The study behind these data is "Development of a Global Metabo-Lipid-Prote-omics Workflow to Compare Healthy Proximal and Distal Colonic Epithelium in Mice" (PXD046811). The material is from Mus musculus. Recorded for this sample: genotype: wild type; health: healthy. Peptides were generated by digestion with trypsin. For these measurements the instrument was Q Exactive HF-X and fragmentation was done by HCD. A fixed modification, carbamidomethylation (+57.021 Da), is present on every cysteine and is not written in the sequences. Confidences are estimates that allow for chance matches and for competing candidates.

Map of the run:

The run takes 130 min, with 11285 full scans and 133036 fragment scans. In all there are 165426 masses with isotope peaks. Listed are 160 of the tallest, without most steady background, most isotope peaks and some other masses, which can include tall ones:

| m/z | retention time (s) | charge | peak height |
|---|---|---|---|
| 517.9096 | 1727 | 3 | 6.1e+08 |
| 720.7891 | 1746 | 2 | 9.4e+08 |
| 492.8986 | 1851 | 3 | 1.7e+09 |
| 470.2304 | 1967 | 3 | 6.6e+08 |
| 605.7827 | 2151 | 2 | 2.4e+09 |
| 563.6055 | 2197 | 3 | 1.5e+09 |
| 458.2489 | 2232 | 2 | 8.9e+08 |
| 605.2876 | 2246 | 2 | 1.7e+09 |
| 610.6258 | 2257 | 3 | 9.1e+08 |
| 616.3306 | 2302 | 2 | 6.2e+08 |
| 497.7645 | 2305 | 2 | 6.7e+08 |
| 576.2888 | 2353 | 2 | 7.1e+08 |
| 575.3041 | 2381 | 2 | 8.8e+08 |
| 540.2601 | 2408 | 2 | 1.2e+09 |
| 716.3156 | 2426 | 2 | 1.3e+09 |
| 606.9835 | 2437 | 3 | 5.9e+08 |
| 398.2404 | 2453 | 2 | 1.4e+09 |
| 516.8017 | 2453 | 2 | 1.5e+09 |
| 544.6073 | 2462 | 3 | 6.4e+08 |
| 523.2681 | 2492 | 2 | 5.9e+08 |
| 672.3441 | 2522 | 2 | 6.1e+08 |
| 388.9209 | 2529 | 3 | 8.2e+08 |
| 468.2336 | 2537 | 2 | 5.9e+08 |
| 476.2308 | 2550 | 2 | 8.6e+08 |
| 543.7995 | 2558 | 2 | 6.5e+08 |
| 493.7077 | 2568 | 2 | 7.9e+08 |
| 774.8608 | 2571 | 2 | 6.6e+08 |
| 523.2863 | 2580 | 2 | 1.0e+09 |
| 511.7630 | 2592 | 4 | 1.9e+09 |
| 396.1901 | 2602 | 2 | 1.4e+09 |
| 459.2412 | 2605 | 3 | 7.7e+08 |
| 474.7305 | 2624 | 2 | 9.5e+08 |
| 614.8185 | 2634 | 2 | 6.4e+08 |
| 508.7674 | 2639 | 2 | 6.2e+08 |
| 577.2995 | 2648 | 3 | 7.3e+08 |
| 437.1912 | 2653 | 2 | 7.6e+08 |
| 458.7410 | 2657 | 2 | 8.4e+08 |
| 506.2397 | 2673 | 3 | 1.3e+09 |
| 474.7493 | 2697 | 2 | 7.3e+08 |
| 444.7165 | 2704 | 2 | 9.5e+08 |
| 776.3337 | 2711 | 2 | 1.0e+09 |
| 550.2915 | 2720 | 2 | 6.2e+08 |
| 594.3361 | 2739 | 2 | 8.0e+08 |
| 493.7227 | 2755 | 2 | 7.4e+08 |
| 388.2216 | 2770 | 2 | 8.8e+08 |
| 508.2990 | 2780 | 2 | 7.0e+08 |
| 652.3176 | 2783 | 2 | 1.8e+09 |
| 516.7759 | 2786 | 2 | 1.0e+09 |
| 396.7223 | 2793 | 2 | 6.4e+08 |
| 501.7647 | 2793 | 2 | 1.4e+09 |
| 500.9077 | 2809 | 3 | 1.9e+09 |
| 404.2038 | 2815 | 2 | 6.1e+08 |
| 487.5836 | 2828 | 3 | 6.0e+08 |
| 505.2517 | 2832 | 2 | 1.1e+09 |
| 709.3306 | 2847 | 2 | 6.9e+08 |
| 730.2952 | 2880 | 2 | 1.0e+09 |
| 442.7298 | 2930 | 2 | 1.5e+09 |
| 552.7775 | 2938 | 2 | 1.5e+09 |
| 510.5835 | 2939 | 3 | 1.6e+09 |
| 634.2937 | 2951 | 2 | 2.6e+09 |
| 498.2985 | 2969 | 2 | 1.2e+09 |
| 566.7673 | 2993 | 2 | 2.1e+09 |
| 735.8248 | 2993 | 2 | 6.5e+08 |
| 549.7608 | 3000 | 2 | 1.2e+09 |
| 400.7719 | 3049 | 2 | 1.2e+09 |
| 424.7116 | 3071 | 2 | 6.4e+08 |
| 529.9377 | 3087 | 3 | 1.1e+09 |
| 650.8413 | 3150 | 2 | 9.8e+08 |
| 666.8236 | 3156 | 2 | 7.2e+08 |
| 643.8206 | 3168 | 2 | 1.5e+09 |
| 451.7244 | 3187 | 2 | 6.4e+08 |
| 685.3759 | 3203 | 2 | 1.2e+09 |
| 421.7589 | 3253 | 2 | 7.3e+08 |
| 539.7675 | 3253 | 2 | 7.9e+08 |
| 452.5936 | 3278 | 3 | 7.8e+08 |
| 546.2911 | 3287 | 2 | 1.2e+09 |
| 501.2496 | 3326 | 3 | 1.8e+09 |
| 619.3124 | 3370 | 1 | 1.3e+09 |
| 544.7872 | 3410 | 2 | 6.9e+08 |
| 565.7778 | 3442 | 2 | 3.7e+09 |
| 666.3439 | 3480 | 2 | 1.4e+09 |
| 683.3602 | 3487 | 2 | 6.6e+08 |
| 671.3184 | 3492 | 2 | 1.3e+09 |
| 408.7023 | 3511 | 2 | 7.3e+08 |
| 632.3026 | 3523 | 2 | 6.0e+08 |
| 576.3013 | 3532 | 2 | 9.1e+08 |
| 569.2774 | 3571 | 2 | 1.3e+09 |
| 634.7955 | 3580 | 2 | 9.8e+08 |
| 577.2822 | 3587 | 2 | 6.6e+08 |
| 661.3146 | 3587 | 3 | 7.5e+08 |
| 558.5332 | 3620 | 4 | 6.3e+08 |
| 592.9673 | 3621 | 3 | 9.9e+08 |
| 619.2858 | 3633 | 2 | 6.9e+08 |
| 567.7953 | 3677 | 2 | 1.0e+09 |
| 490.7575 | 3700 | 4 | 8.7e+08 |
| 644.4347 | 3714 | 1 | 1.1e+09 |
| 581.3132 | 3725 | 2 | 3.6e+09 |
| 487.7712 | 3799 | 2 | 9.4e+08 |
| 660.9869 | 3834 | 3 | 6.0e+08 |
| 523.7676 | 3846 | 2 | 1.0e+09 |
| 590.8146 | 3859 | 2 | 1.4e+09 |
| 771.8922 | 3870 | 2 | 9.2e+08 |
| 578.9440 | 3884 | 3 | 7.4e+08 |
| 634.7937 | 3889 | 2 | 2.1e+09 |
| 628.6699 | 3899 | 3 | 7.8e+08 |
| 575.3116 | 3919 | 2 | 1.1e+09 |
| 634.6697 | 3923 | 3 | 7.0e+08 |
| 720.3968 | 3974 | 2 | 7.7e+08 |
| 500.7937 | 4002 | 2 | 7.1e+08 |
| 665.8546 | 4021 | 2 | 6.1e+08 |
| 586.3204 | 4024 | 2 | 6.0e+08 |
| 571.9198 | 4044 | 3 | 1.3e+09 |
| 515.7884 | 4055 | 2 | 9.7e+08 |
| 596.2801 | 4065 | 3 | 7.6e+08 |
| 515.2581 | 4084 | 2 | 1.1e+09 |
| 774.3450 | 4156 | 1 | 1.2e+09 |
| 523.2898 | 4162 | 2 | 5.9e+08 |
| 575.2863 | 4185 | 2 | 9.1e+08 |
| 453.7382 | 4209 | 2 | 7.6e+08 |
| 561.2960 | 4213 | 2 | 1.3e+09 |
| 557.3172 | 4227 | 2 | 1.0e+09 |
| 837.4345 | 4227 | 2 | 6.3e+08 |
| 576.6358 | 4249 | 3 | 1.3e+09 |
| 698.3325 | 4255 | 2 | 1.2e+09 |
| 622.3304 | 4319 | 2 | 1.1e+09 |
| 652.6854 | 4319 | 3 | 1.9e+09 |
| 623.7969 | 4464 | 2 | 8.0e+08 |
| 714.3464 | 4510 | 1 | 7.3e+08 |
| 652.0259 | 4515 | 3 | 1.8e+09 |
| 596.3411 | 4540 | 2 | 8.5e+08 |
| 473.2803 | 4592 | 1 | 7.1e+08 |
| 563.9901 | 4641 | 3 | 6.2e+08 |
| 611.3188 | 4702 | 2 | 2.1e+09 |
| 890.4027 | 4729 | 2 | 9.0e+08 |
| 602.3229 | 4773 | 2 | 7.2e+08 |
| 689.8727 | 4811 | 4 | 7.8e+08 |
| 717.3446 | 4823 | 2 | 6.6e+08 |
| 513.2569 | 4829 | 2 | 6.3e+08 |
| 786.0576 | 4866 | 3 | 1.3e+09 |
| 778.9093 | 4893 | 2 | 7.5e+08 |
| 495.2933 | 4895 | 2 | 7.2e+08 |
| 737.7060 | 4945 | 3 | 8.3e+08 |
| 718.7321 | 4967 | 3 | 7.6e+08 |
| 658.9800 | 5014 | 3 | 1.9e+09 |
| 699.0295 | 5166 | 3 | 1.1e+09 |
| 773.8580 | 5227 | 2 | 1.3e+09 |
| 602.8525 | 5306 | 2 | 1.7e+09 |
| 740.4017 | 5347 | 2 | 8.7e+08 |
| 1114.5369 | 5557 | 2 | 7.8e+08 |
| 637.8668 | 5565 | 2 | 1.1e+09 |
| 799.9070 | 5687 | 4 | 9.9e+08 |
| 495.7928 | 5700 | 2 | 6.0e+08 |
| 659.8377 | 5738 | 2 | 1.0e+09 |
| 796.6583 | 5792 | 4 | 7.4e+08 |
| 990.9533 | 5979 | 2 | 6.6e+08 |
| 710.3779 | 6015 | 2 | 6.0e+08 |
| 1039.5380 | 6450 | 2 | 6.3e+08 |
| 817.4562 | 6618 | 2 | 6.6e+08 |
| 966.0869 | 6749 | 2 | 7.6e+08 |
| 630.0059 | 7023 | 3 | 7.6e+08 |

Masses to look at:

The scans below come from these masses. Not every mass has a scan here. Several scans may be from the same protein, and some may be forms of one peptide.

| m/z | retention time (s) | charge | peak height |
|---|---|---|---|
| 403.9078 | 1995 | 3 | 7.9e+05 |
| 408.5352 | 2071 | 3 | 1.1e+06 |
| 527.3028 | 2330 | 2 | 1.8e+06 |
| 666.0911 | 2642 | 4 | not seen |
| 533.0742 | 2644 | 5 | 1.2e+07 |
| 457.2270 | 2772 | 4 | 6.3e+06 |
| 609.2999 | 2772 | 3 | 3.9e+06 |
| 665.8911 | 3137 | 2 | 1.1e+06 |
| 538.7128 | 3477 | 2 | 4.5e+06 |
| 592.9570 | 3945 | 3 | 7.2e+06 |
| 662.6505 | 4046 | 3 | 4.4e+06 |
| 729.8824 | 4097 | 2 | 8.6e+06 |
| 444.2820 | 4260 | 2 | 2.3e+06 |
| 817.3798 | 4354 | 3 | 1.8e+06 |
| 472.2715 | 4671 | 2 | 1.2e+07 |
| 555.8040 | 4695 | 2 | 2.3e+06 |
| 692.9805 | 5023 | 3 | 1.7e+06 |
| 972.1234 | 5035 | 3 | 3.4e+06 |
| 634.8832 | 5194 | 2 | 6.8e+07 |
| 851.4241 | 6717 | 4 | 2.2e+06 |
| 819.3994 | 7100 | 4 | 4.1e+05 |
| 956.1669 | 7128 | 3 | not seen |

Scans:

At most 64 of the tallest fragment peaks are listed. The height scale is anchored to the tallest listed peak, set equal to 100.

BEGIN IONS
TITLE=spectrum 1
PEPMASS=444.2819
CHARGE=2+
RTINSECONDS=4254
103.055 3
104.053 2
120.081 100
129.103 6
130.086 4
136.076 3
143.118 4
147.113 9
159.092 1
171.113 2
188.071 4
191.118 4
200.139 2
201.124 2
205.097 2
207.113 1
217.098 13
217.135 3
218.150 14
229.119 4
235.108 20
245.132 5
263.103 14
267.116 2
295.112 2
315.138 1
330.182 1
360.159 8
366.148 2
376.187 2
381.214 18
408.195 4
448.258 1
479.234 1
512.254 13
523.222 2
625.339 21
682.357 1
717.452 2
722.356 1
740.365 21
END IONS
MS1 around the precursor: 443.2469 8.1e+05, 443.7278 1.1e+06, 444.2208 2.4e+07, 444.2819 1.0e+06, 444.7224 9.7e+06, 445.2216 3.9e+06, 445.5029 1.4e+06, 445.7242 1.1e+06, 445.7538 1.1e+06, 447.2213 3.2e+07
Rank 1: GLAVTLSVK [90%]
Source protein: Interleukin-18 (Il18, P70380)
Annotation: y1-H2O 129.103 | y1-NH3 130.086 | a2 143.118 | y1 147.113 | b2 171.113 | y7 717.452

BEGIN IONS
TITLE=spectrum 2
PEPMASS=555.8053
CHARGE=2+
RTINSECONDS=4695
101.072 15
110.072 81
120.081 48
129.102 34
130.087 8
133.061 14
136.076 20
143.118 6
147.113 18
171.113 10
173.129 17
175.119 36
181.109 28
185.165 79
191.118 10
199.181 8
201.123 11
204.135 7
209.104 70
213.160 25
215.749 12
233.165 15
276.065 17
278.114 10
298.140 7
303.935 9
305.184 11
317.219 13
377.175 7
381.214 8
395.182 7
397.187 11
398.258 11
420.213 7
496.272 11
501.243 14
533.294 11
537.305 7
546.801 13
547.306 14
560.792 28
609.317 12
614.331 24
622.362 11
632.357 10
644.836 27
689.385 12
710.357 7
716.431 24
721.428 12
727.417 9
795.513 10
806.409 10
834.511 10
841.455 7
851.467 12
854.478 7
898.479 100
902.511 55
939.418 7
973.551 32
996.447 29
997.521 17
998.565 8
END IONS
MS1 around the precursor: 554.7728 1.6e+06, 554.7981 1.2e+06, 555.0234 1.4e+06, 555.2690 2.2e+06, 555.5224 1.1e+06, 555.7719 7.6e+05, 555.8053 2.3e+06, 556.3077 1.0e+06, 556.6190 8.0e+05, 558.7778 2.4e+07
Rank 1: HAWSILLDR [99%]
Source protein: Dipeptidyl peptidase 8 (Dpp8, Q80YA7)
Annotation: immonium H 110.072 | y1 175.119 | a2 181.109 | b2 209.104 | b3-H2O 377.175 | b3 395.182 | prec-H2O 2+ 546.801 | prec-H2O 2+ 13C 547.306 | y6 716.431 | y7 902.511 | y8 973.551
Likely also present: RLEAELAAHEPAIQGVLDTGK [z=4] - y1 147.113 | y2 204.135 | y3 305.184 | y4 420.213 | y5 533.294 | y7 689.385 | b8 854.478

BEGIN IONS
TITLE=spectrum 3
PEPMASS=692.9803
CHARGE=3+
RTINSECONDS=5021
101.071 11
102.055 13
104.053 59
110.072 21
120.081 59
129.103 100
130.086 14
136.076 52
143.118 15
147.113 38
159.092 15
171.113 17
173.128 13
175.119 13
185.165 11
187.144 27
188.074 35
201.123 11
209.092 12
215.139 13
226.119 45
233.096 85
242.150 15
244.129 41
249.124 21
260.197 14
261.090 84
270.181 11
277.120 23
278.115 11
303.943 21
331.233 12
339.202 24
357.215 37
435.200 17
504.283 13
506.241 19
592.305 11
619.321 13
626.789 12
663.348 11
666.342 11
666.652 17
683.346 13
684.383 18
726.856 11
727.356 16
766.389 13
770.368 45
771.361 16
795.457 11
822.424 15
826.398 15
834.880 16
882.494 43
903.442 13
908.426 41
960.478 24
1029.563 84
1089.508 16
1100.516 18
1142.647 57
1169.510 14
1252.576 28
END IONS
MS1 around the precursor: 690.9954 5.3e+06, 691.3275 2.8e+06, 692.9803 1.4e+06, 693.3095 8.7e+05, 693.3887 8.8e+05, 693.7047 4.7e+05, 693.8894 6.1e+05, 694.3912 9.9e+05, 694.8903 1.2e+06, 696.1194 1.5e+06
Rank 1: MEFESSLYEGHFLACQK via the M+1 peak [99%]
Source protein: Interleukin-18 (Il18, P70380)
Annotation: immonium Q 101.071 | immonium E 102.055 | immonium M 104.053 | immonium H 110.072 | immonium F 120.081 | y1-H2O 129.103 | y1-NH3 130.086 | immonium Y 136.076 | y1 147.113 | internal SL-CO 173.128 | internal SL 201.123 | a2 233.096 | internal EF-CO 249.124 | b2 261.090 | internal EF 277.120 | y3 435.200 | y4 506.241 | y5 619.321 | y10 2+ 626.789 | y11 2+ 683.346 | y12 2+ 726.856 | y12 2+ 13C 727.356 | y6 766.389 | y13 2+ 770.368 | y14 2+ 834.880 | y7 903.442 | y15 2+ 908.426 | y8 960.478 | y9 1089.508 | y10 1252.576

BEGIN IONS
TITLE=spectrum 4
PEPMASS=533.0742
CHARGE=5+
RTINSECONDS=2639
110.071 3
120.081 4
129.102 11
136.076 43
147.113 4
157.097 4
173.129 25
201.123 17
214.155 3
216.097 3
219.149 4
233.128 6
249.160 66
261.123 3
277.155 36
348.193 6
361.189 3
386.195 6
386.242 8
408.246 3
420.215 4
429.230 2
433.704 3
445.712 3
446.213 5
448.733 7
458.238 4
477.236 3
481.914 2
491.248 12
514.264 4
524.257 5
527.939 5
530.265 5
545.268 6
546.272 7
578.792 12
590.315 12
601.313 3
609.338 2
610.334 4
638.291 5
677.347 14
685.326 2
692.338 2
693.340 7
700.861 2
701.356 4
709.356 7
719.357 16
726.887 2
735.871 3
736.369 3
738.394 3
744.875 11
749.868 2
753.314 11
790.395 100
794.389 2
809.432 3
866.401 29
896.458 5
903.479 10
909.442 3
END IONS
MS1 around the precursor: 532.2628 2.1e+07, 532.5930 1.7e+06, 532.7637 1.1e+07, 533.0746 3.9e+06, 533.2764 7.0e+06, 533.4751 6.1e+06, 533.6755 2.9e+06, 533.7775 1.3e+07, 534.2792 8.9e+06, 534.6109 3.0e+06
Rank 1: QIHMVHKPGLYNSPYSAQSHPAAK [90%]
Source protein: Sorbin and SH3 domain-containing protein 2 (Sorbs2, Q3UTJ2)
Annotation: immonium H 110.071 | y1-H2O 129.102 | immonium Y 136.076 | y1 147.113 | y2-NH3 201.123 | a2 214.155 | y7-NH3 2+ 361.189 | y11 3+ 386.195 | y4 386.242 | b7-NH3 2+ 429.230 | y9 2+ 448.733 | y10 2+ 530.265 | y15 3+ 545.268 | y11 2+ 578.792 | y6 610.334 | b12-H2O 2+ 700.861 | b12-NH3 2+ 701.356 | y7 738.394 | b13-NH3 2+ 744.875 | y8 809.432 | y9 896.458
Likely also present: YLAEVASGEK [z=2] - b2 277.155 | b3 348.193 | b4 477.236 | y5 491.248 | y6 590.315 | y7 719.357 | y8 790.395 | y9 903.479

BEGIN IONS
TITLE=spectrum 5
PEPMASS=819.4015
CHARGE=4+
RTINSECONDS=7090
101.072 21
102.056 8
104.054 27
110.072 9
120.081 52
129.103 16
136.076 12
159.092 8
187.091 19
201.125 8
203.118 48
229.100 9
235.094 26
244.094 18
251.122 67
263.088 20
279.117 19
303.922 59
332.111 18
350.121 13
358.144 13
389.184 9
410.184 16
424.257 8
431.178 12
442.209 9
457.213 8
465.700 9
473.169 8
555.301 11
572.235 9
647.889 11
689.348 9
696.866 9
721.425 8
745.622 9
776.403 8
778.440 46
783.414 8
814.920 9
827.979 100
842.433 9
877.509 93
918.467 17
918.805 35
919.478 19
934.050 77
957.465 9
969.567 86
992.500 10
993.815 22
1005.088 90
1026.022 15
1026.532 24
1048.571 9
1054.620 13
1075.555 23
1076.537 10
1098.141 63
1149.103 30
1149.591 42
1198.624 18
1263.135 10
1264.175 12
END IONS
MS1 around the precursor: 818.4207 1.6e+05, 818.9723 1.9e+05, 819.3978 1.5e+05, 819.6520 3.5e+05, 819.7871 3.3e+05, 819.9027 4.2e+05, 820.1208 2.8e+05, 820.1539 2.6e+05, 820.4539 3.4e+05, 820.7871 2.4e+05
Rank 1: FMQDPMEVFVDDETKLTLHGLQQYYVK [90%]
Source protein: ATP-dependent RNA helicase DDX39A (Ddx39a, Q8VDW0)
Annotation: immonium Q 101.072 | immonium E 102.056 | immonium M 104.054 | immonium H 110.072 | immonium F 120.081 | y1-H2O 129.103 | immonium Y 136.076 | a2 251.122 | b2 279.117 | y21 3+ 842.433 | y23 3+ 918.467 | y23 3+ 13C 918.805 | y17 2+ 1026.022 | y17 2+ 13C 1026.532 | y18 2+ 1075.555 | y19 2+ 1149.103 | y20 2+ 1198.624 | y21 2+ 1263.135

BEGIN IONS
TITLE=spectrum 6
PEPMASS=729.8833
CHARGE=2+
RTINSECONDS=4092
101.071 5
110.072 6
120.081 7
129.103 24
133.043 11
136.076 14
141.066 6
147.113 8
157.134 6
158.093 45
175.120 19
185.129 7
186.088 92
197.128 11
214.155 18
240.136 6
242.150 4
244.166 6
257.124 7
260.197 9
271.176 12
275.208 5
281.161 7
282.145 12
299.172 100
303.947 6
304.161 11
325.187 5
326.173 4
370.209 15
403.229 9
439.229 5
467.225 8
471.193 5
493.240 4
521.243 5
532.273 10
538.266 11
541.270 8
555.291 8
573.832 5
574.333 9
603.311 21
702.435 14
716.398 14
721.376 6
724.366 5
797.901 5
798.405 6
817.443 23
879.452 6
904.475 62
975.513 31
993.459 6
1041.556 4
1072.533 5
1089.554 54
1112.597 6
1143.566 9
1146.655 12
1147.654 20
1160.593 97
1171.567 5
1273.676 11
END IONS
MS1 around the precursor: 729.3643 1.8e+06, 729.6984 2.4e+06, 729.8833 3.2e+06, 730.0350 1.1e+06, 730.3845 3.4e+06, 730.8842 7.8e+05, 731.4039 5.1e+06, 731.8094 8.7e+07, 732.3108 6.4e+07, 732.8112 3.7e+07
Rank 1: NAIANASTLAEVER [99%]
Source protein: U2 small nuclear ribonucleoprotein A' (Snrpa1, P57784)
Annotation: internal AI-CO 157.134 | a2 158.093 | y1 175.120 | internal AI 185.129 | b2 186.088 | internal ANA 257.124 | a3 271.176 | b3-H2O 281.161 | b3-NH3 282.145 | b3 299.172 | y2 304.161 | b4 370.209 | y3 403.229 | b5-NH3 467.225 | y4 532.273 | b6-NH3 538.266 | b6 555.291 | y5 603.311 | y6 716.398 | prec-NH3 2+ 721.376 | y7 817.443 | y8 904.475 | y9 975.513 | y10-NH3 1072.533 | y10 1089.554 | y11-NH3 1143.566 | y11 1160.593 | y12 1273.676

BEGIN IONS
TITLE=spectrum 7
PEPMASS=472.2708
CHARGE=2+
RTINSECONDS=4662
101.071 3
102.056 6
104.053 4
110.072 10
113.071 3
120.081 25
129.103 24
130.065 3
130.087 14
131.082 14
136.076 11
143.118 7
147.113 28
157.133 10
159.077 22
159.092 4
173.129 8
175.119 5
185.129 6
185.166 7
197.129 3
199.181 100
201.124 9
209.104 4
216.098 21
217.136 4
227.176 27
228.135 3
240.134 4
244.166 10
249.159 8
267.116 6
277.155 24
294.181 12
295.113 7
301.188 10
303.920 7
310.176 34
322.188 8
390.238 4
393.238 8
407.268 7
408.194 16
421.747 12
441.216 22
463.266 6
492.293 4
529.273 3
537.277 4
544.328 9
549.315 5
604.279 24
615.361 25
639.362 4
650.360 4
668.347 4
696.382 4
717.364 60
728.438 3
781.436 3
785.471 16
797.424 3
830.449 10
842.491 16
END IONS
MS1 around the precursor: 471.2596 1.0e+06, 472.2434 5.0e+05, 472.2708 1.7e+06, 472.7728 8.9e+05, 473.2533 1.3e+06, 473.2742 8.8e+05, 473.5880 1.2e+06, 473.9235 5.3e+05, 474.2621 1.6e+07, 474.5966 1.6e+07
Rank 1: LIIYMYK [99%]
Source protein: Interleukin-18 (Il18, P70380)
Annotation: immonium M 104.053 | y1-H2O 129.103 | y1-NH3 130.087 | immonium Y 136.076 | y1 147.113 | a2 199.181 | b2 227.176 | internal IY-CO 249.159 | internal YM-CO 267.116 | internal IY 277.155 | internal YM 295.113 | y2 310.176 | internal IIY 390.238 | internal IYM 408.194 | y3 441.216 | prec-H2O 2+ 463.266 | y4 604.279 | y5 717.364 | b6 797.424 | y6 830.449

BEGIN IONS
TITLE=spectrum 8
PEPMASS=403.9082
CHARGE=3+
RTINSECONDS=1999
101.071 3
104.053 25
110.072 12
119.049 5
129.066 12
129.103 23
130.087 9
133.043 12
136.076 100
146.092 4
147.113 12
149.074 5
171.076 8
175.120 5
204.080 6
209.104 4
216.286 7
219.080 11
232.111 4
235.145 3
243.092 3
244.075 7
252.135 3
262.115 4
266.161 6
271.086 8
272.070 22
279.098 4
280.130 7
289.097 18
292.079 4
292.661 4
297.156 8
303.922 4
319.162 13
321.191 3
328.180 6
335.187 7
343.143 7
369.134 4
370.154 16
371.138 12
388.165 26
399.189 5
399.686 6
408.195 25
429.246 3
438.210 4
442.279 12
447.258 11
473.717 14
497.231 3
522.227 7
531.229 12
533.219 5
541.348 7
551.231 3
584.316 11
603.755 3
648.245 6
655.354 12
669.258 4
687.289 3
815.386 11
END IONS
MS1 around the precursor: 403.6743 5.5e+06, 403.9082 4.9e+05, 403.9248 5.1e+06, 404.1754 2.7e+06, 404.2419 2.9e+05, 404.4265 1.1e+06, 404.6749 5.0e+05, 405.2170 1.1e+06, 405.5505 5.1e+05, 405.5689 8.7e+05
Rank 1: RKSEPAVGPLR [90%]
Source protein: Sorbin and SH3 domain-containing protein 2 (Sorbs2, Q3UTJ2)
Annotation: y1 175.120 | b6 2+ 335.187 | y4 442.279 | y5 541.348
Likely also present: QCVYDMCAHKGDK [z=4] - y1 147.113 | b2 289.097 | y3 319.162 | b3 388.165 | y4 447.258 | b4 551.231 | y5 584.316 | y6 655.354 | y7 815.386

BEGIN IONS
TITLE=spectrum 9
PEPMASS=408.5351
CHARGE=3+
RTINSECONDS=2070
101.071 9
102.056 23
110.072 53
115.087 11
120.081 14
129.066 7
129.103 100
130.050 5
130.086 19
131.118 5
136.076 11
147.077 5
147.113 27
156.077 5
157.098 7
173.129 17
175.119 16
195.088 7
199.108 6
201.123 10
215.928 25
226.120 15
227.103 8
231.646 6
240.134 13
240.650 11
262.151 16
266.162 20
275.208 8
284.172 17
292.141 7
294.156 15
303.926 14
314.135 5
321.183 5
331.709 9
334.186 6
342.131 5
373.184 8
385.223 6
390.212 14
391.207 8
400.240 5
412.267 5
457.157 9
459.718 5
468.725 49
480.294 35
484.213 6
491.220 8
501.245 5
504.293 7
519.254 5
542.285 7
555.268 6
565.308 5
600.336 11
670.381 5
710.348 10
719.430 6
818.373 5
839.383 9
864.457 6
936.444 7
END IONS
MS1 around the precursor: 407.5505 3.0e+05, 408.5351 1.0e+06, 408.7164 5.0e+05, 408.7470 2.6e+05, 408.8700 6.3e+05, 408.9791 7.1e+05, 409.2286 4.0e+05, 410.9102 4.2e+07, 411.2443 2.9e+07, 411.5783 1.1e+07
Rank 1: LSSPEDDPVHK [99%]
Source protein: Dipeptidyl peptidase 8 (Dpp8, Q80YA7)
Annotation: immonium E 102.056 | immonium H 110.072 | y1-H2O 129.103 | y1-NH3 130.086 | y1 147.113 | a2 173.129 | b2 201.123 | y4 2+ 240.650 | y2-H2O 266.162 | y2 284.172 | internal SPE 314.135 | internal PVH 334.186 | internal PED 342.131 | internal PEDD 457.157 | y8-H2O 2+ 459.718 | y8 2+ 468.725 | y4 480.294 | y6 710.348 | y7 839.383 | y8 936.444

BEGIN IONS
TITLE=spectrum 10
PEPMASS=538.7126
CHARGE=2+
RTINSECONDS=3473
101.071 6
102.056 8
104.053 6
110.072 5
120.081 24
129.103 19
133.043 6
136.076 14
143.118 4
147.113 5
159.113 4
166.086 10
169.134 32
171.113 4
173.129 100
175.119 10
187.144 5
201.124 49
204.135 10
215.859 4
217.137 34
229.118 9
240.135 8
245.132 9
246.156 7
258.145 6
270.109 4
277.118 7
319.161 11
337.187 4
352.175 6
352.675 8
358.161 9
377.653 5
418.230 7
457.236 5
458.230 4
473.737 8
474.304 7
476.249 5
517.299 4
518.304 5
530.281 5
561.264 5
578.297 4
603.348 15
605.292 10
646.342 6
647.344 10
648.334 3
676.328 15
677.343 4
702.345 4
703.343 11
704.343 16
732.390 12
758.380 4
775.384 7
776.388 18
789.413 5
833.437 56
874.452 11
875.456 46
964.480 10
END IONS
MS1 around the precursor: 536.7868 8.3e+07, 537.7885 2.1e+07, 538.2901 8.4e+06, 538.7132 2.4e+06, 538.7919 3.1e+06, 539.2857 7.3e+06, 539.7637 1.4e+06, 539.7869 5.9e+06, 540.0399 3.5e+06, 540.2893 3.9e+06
Rank 1: CGKEFCEF [60%]
Source protein: cAMP-dependent protein kinase catalytic subunit beta (Prkacb, P68181), if the peptide is right
Annotation: immonium E 102.056 | immonium F 120.081 | a1 133.043 | y1 166.086 | y2-H2O 277.118
Likely also present: LMTEESVIR [z=2] - y1 175.119 | b2 245.132 | y4 474.304 | y5 603.348 | y6 732.390 | y7 833.437 | y8 964.480

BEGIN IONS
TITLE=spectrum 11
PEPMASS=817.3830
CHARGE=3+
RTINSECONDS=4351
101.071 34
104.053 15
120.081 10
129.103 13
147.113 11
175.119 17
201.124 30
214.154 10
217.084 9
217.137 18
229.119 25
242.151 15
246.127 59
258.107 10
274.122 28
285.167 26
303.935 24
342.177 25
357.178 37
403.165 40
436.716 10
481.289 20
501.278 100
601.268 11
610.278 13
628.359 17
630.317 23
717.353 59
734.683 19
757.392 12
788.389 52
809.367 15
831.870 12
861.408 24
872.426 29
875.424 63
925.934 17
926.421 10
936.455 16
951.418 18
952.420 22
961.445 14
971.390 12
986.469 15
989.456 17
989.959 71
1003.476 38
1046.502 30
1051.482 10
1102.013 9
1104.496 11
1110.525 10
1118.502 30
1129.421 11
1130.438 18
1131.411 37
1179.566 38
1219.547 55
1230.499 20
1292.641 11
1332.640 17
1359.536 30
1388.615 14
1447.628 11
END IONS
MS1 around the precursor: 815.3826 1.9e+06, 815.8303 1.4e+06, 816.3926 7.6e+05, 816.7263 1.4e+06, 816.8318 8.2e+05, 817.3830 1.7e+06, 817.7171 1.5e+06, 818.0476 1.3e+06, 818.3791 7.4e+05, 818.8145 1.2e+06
Rank 1: RQPVFEDMTDIDQSASEPQTR [99%]
Source protein: Interleukin-18 (Il18, P70380)
Annotation: immonium Q 101.071 | immonium M 104.053 | immonium F 120.081 | y1 175.119 | internal DI-CO 201.124 | internal TD 217.084 | internal DI 229.119 | b2 285.167 | internal IDQ 357.178 | b7 2+ 436.716 | b4 481.289 | y4 501.278 | b10-H2O 2+ 601.268 | b10 2+ 610.278 | b5 628.359 | y5 630.317 | y6 717.353 | b6 757.392 | y7 788.389 | b14 2+ 831.870 | b7 872.426 | y8 875.424 | y9-NH3 986.469 | b8 1003.476 | b9 1104.496 | y10 1118.502 | b10 1219.547 | b11 1332.640 | b12 1447.628

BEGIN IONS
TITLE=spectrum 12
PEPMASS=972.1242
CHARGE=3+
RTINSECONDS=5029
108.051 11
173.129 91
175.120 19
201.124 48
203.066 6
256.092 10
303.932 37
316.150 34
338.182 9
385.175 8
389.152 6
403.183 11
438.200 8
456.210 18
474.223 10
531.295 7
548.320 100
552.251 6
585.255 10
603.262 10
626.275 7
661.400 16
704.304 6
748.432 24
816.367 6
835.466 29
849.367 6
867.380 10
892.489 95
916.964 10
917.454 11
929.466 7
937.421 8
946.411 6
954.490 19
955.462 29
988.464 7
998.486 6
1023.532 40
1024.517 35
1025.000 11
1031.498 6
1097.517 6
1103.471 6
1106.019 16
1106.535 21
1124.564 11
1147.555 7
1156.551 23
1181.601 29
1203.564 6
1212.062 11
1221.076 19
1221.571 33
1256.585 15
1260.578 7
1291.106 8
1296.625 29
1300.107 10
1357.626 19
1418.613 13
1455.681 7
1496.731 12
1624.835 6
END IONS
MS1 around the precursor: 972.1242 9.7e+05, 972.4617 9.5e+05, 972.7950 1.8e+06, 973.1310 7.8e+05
Rank 1: SLDSAETYSQHAQSLDGTMGSSIPLYR [99%]
Source protein: Sorbin and SH3 domain-containing protein 2 (Sorbs2, Q3UTJ2)
Annotation: a2 173.129 | y1 175.120 | b2 201.124 | internal DS 203.066 | b3 316.150 | y2 338.182 | b4-H2O 385.175 | b4 403.183 | b5-H2O 456.210 | b5 474.223 | y4-NH3 531.295 | y4 548.320 | b6-H2O 585.255 | b6 603.262 | y5 661.400 | b7 704.304 | y6 748.432 | y7 835.466 | b8-H2O 849.367 | b8 867.380 | y8 892.489 | y17 2+ 916.964 | b18-H2O 2+ 937.421 | b18 2+ 946.411 | y9 1023.532 | y19 2+ 1024.517 | y20-NH3 2+ 1097.517 | y20 2+ 1106.019 | y10 1124.564 | y21-H2O 2+ 1147.555 | y21 2+ 1156.551 | y11 1181.601 | y22-H2O 2+ 1212.062 | y22 2+ 1221.076 | y22 2+ 13C 1221.571 | y23 2+ 1256.585 | y24-H2O 2+ 1291.106 | y12 1296.625 | y24 2+ 1300.107 | y25 2+ 1357.626 | b13 1418.613 | y14 1496.731

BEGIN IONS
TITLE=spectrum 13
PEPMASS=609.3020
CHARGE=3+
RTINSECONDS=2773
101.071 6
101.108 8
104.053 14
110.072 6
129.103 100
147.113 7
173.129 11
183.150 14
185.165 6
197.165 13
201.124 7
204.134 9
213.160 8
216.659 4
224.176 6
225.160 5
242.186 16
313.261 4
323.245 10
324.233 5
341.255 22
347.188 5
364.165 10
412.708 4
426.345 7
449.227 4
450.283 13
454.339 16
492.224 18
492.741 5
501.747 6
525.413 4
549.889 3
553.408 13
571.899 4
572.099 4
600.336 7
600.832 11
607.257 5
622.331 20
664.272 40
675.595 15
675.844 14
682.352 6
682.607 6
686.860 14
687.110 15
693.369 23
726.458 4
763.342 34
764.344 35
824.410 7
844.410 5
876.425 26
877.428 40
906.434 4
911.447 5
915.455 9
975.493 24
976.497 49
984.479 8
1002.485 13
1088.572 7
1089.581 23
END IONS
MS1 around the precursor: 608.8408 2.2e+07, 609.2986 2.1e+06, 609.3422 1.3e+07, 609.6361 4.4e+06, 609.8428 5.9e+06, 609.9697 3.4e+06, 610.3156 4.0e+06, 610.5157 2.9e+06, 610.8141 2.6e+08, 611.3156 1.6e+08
Rank 1: SLERPSSSASMAGDFRK [99%]
Source protein: Sorbin and SH3 domain-containing protein 2 (Sorbs2, Q3UTJ2)
Annotation: immonium K 101.108 | immonium M 104.053 | y1-H2O 129.103 | y1 147.113 | a2 173.129 | b2 201.124 | y6 2+ 347.188 | y7 2+ 412.708 | b9-H2O 2+ 449.227 | y3 450.283 | b10-H2O 2+ 492.741 | b10 2+ 501.747 | y5 622.331 | y6 693.369 | y7 824.410 | b8 844.410 | y8 911.447 | b9 915.455 | b10-H2O 984.479 | b10 1002.485
Likely also present: KLVIVGDGACGK [z=2] - y2 204.134 | b2 242.186 | b3 341.255 | y3 364.165 | b4 454.339 | y5 492.224 | b5 553.408 | y7 664.272 | y8 763.342 | y9 876.425 | y10 975.493 | y11 1088.572

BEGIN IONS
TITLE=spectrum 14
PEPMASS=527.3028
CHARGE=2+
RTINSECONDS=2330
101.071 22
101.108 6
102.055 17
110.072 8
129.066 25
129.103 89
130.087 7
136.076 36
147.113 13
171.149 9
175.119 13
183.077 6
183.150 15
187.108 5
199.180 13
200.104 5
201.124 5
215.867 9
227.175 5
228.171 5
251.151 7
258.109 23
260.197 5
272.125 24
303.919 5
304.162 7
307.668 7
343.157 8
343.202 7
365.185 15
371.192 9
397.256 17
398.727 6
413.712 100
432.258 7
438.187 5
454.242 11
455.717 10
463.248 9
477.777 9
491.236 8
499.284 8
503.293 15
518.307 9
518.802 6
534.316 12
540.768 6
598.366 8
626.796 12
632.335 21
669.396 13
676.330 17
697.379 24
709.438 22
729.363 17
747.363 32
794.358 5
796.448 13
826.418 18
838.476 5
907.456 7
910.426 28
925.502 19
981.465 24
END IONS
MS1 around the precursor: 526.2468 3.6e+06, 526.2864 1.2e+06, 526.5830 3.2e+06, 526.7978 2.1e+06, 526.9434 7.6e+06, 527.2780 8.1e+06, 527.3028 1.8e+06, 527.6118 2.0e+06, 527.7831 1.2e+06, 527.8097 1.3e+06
Rank 1: KSEPAVGPLR [90%]
Source protein: Sorbin and SH3 domain-containing protein 2 (Sorbs2, Q3UTJ2)
Annotation: a1 101.108 | immonium E 102.055 | y1 175.119 | prec-H2O 2+ 518.307 | prec-NH3 2+ 518.802 | y7 709.438 | y8 838.476 | y9 925.502

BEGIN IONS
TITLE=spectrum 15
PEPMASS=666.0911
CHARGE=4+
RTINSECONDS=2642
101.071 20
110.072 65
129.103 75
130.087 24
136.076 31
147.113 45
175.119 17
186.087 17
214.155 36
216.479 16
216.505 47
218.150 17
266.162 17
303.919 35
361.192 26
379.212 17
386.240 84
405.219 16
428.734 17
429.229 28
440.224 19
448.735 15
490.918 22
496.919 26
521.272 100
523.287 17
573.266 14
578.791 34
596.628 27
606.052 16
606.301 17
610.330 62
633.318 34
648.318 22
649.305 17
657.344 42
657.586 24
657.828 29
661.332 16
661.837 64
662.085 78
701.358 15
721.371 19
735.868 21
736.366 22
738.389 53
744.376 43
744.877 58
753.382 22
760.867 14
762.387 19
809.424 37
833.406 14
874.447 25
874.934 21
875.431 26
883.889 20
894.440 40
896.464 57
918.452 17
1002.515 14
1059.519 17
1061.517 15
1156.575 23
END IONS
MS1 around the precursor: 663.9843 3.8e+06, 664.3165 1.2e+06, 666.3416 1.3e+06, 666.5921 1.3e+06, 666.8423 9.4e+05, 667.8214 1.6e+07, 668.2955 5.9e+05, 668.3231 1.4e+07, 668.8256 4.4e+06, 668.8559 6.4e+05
The same neutral mass as scan 4, at another charge and at about the same time. Shared peaks include that scan's y1, y4, y6, y7, y8, y9, y9 2+ and y11 2+.
Rank 1: QIHMVHKPGLYNSPYSAQSHPAAK [99%]
Source protein: Sorbin and SH3 domain-containing protein 2 (Sorbs2, Q3UTJ2)
Annotation: a1 101.071 | immonium H 110.072 | y1-H2O 129.103 | y1-NH3 130.087 | immonium Y 136.076 | y1 147.113 | a2 214.155 | y2 218.150 | internal HK 266.162 | b3-H2O 361.192 | b3 379.212 | y4 386.240 | y8 2+ 405.219 | b7-H2O 2+ 428.734 | b7-NH3 2+ 429.229 | y9-NH3 2+ 440.224 | y9 2+ 448.735 | y11 2+ 578.791 | y17 3+ 596.628 | y6 610.330 | prec-NH3 4+ 661.837 | prec-NH3 4+ 13C 662.085 | b12-NH3 2+ 701.358 | y7-NH3 721.371 | y7 738.389 | b13-H2O 2+ 744.376 | b13-NH3 2+ 744.877 | b13 2+ 753.382 | y14 2+ 760.867 | y8 809.424 | b15-H2O 2+ 874.447 | b15-NH3 2+ 874.934 | b15-NH3 2+ 13C 875.431 | y17 2+ 894.440 | y9 896.464 | b16-NH3 2+ 918.452 | y10 1059.519 | b19-NH3 2+ 1061.517 | y11 1156.575

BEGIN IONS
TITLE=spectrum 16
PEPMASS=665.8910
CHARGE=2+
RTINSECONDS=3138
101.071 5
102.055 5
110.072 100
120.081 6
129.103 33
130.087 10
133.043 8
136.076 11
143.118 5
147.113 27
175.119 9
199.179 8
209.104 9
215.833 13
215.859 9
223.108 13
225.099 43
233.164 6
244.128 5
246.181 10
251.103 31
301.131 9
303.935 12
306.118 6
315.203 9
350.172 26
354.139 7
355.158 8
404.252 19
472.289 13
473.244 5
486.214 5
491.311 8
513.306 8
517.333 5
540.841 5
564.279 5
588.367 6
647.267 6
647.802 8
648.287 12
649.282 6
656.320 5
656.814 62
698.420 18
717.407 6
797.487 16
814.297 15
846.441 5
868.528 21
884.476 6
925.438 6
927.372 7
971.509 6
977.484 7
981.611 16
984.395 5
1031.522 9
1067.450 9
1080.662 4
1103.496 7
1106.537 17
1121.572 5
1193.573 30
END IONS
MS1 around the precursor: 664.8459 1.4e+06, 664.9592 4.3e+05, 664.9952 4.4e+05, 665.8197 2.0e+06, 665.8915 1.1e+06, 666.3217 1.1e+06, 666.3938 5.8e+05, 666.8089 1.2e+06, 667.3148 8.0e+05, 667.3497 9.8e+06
Rank 1: SYVLAVGKPTPAK [99%]
Source protein: 2-(3-amino-3-carboxypropyl)histidine synthase subunit 2 (Dph2, Q9CR25)
Annotation: y1-H2O 129.103 | y1-NH3 130.087 | immonium Y 136.076 | y1 147.113 | a2 223.108 | b2 251.103 | y3 315.203 | b3 350.172 | y10 2+ 491.311 | y5 513.306 | y11 2+ 540.841 | y7 698.420 | y8 797.487 | y9 868.528 | y10 981.611 | y11 1080.662
Likely also present: HSEMEEAIGTVK [z=2] - b2 225.099 | y2 246.181 | b3 354.139 | y4 404.252 | y5 517.333 | y10 1106.537 | y11 1193.573

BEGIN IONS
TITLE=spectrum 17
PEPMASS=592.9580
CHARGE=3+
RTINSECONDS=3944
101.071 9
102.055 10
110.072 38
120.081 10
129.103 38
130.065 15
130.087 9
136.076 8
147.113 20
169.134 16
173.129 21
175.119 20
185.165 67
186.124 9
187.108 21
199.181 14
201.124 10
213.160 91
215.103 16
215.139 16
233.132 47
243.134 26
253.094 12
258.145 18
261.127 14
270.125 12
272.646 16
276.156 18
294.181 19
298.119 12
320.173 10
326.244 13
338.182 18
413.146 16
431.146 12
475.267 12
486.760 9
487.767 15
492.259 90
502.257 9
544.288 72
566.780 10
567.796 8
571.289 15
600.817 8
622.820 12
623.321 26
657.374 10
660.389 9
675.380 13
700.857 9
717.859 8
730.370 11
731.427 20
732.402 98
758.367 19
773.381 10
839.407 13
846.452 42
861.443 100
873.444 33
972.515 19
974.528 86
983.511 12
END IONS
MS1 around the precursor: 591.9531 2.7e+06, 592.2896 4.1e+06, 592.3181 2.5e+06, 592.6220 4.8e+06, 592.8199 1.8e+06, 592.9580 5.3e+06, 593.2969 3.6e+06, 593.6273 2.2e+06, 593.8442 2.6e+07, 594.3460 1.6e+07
Rank 1: M[Oxidation]LDAEDIVGTARPDEK via the M+1 peak [90%]
Source protein: Alpha-actinin-1 (Actn1, Q7TPR4)
Annotation: immonium E 102.055 | y1-H2O 129.103 | y1-NH3 130.087 | y1 147.113 | a2 233.132 | y2-H2O 258.145 | b2 261.127 | y2 276.156 | y9 2+ 486.760 | prec-CH4SO 3+ 571.289 | y11 2+ 600.817 | y13 2+ 700.857 | y14 2+ 758.367 | y8 873.444 | y9 972.515
Likely also present: VLIEGSINSVR [z=2] - y1 175.119 | b2 213.160 | b3 326.244 | y4 475.267 | y6 675.380 | y7 732.402 | y8 861.443 | y9 974.528

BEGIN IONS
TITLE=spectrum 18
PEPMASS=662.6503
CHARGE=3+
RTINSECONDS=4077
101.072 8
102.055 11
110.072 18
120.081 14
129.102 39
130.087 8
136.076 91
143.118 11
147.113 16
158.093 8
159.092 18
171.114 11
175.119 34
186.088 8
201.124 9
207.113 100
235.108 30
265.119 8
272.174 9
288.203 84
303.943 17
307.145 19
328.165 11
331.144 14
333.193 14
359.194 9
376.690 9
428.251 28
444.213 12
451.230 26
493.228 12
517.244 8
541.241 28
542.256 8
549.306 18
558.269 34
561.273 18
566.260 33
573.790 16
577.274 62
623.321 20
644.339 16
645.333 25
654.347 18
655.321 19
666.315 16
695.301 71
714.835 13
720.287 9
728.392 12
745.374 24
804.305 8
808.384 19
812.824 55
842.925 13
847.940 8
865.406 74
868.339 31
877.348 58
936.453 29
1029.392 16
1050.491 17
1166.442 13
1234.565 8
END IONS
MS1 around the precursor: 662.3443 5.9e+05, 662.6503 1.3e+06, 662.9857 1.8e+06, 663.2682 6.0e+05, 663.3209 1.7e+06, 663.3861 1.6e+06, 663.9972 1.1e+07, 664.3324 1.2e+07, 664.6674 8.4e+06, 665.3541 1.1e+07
Rank 1: KWENPPPSNAGLEDFER [99%]
Source protein: cAMP-dependent protein kinase catalytic subunit beta (Prkacb, P68181)
Annotation: immonium E 102.055 | immonium F 120.081 | b2 2+ 158.093 | immonium W 159.092 | y1 175.119 | b5 2+ 328.165 | b6 2+ 376.690 | y3 451.230 | b9-NH3 2+ 517.244 | b4-NH3 541.241 | b4 558.269 | b10 2+ 561.273 | y4 566.260 | b5 655.321 | y12 2+ 666.315 | y5 695.301 | y13 2+ 714.835 | y6 808.384 | y7 865.406 | b8 936.453 | b9 1050.491 | y11 1234.565

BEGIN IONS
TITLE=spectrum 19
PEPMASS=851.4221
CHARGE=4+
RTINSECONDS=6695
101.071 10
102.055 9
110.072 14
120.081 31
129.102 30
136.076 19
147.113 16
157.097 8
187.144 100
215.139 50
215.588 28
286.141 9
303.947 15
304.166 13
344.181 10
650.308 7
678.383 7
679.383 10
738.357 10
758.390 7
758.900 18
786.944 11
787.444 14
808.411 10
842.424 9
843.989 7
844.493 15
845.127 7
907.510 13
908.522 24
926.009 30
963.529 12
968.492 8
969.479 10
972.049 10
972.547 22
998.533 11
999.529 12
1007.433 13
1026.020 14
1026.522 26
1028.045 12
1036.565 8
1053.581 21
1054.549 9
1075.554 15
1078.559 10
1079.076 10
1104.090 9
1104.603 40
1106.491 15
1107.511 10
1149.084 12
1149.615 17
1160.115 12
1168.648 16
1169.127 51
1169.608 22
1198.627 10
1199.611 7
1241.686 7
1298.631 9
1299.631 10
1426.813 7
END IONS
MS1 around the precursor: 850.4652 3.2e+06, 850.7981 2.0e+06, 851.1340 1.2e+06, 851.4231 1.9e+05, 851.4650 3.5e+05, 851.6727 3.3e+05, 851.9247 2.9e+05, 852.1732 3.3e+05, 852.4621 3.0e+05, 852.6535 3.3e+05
Relative to scan 5, this peptide measures about 128.08 Da heavier. Recurring here: scan 5's y17 2+, y18 2+, y19 2+, y20 2+ and y21 3+.
Rank 1: KFMQDPMEVFVDDETKLTLHGLQQYYVK [90%]
Source protein: ATP-dependent RNA helicase DDX39A (Ddx39a, Q8VDW0)
Annotation: immonium Q 101.071 | immonium E 102.055 | immonium H 110.072 | immonium F 120.081 | y1-H2O 129.102 | immonium Y 136.076 | y1 147.113 | b5 650.308 | y13-H2O 2+ 786.944 | y13-NH3 2+ 787.444 | y21 3+ 842.424 | y8 998.533 | y8 13C 999.529 | b8 1007.433 | y17 2+ 1026.020 | y17 2+ 13C 1026.522 | y18 2+ 1075.554 | b9 1106.491 | y19 2+ 1149.084 | y20 2+ 1198.627

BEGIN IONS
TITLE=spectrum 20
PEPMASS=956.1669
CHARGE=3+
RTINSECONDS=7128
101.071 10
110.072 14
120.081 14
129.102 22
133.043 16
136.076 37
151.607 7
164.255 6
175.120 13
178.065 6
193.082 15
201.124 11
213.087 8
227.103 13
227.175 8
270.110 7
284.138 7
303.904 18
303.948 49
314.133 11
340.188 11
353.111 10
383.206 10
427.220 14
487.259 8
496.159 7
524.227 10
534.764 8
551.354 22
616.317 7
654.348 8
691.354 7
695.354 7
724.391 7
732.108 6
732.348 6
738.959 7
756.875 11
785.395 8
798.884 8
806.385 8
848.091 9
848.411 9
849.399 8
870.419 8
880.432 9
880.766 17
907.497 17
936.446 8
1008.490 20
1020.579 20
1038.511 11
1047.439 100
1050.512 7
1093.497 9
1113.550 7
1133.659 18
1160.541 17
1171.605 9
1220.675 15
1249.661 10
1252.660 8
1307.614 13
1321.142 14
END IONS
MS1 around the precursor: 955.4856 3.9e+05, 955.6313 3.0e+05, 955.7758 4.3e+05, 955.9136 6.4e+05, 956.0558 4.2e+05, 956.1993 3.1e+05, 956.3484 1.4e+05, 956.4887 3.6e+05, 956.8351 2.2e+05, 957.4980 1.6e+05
Rank 1: SQTHLQIVLISPELFIPVEDDAMDR [90%]
Source protein: Dipeptidyl peptidase 8 (Dpp8, Q80YA7)
Annotation: immonium Q 101.071 | immonium H 110.072 | immonium F 120.081 | y1 175.120 | internal PEL 340.188 | internal ISPE 427.220 | internal PELF 487.259 | y9 2+ 524.227 | b6 695.354 | b8 907.497 | b9 1020.579 | y9 1047.439 | b10 1133.659 | y10 1160.541 | y11 1307.614

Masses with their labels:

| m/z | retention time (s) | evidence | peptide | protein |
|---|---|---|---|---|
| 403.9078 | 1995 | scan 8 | RKSEPAVGPLR | Sorbs2 |
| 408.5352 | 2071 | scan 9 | LSSPEDDPVHK | Dpp8 |
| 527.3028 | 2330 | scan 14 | KSEPAVGPLR | Sorbs2 |
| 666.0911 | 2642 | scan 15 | QIHMVHKPGLYNSPYSAQSHPAAK | Sorbs2 |
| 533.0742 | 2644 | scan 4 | QIHMVHKPGLYNSPYSAQSHPAAK | Sorbs2 |
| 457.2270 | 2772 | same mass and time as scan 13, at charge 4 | SLERPSSSASMAGDFRK | Sorbs2 |
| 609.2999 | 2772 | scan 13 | SLERPSSSASMAGDFRK | Sorbs2 |
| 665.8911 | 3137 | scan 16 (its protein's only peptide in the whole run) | SYVLAVGKPTPAK | Dph2 (rests on one peptide) |
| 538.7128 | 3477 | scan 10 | CGKEFCEF (uncertain) | Prkacb, if the peptide is right |
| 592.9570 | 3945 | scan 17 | M[Oxidation]LDAEDIVGTARPDEK via the M+1 peak | Actn1 |
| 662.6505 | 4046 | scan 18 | KWENPPPSNAGLEDFER | Prkacb |
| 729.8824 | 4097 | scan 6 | NAIANASTLAEVER | Snrpa1 |
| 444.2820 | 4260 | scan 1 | GLAVTLSVK | Il18 |
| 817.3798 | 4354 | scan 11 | RQPVFEDMTDIDQSASEPQTR | Il18 |
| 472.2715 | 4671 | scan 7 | LIIYMYK | Il18 |
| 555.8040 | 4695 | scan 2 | HAWSILLDR | Dpp8 |
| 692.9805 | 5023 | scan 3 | MEFESSLYEGHFLACQK via the M+1 peak | Il18 |
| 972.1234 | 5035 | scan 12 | SLDSAETYSQHAQSLDGTMGSSIPLYR | Sorbs2 |
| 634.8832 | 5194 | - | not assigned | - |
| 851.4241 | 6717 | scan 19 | KFMQDPMEVFVDDETKLTLHGLQQYYVK | Ddx39a |
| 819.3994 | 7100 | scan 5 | FMQDPMEVFVDDETKLTLHGLQQYYVK | Ddx39a |
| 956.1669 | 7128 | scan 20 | SQTHLQIVLISPELFIPVEDDAMDR | Dpp8 |

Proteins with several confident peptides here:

- Scans 1, 3, 7 and 11: 4 peptides of Interleukin-18 (Il18, P70380). These scans cover residues 60-87, 93-101 and 146-162 of its 192 residues.
- Scans 2, 9 and 20: 3 peptides of Dipeptidyl peptidase 8 (Dpp8, Q80YA7). These scans cover residues 383-416 and 596-606 of its 892 residues.
- Scans 4, 8, 12, 13, 14 and 15: 5 peptides of Sorbin and SH3 domain-containing protein 2 (Sorbs2, Q3UTJ2). These scans cover residues 130-156, 204-227, 319-335 and 337-347 of its 1180 residues.
- Scans 5 and 19: 2 peptides of ATP-dependent RNA helicase DDX39A (Ddx39a, Q8VDW0). These scans cover residues 240-267 of its 427 residues.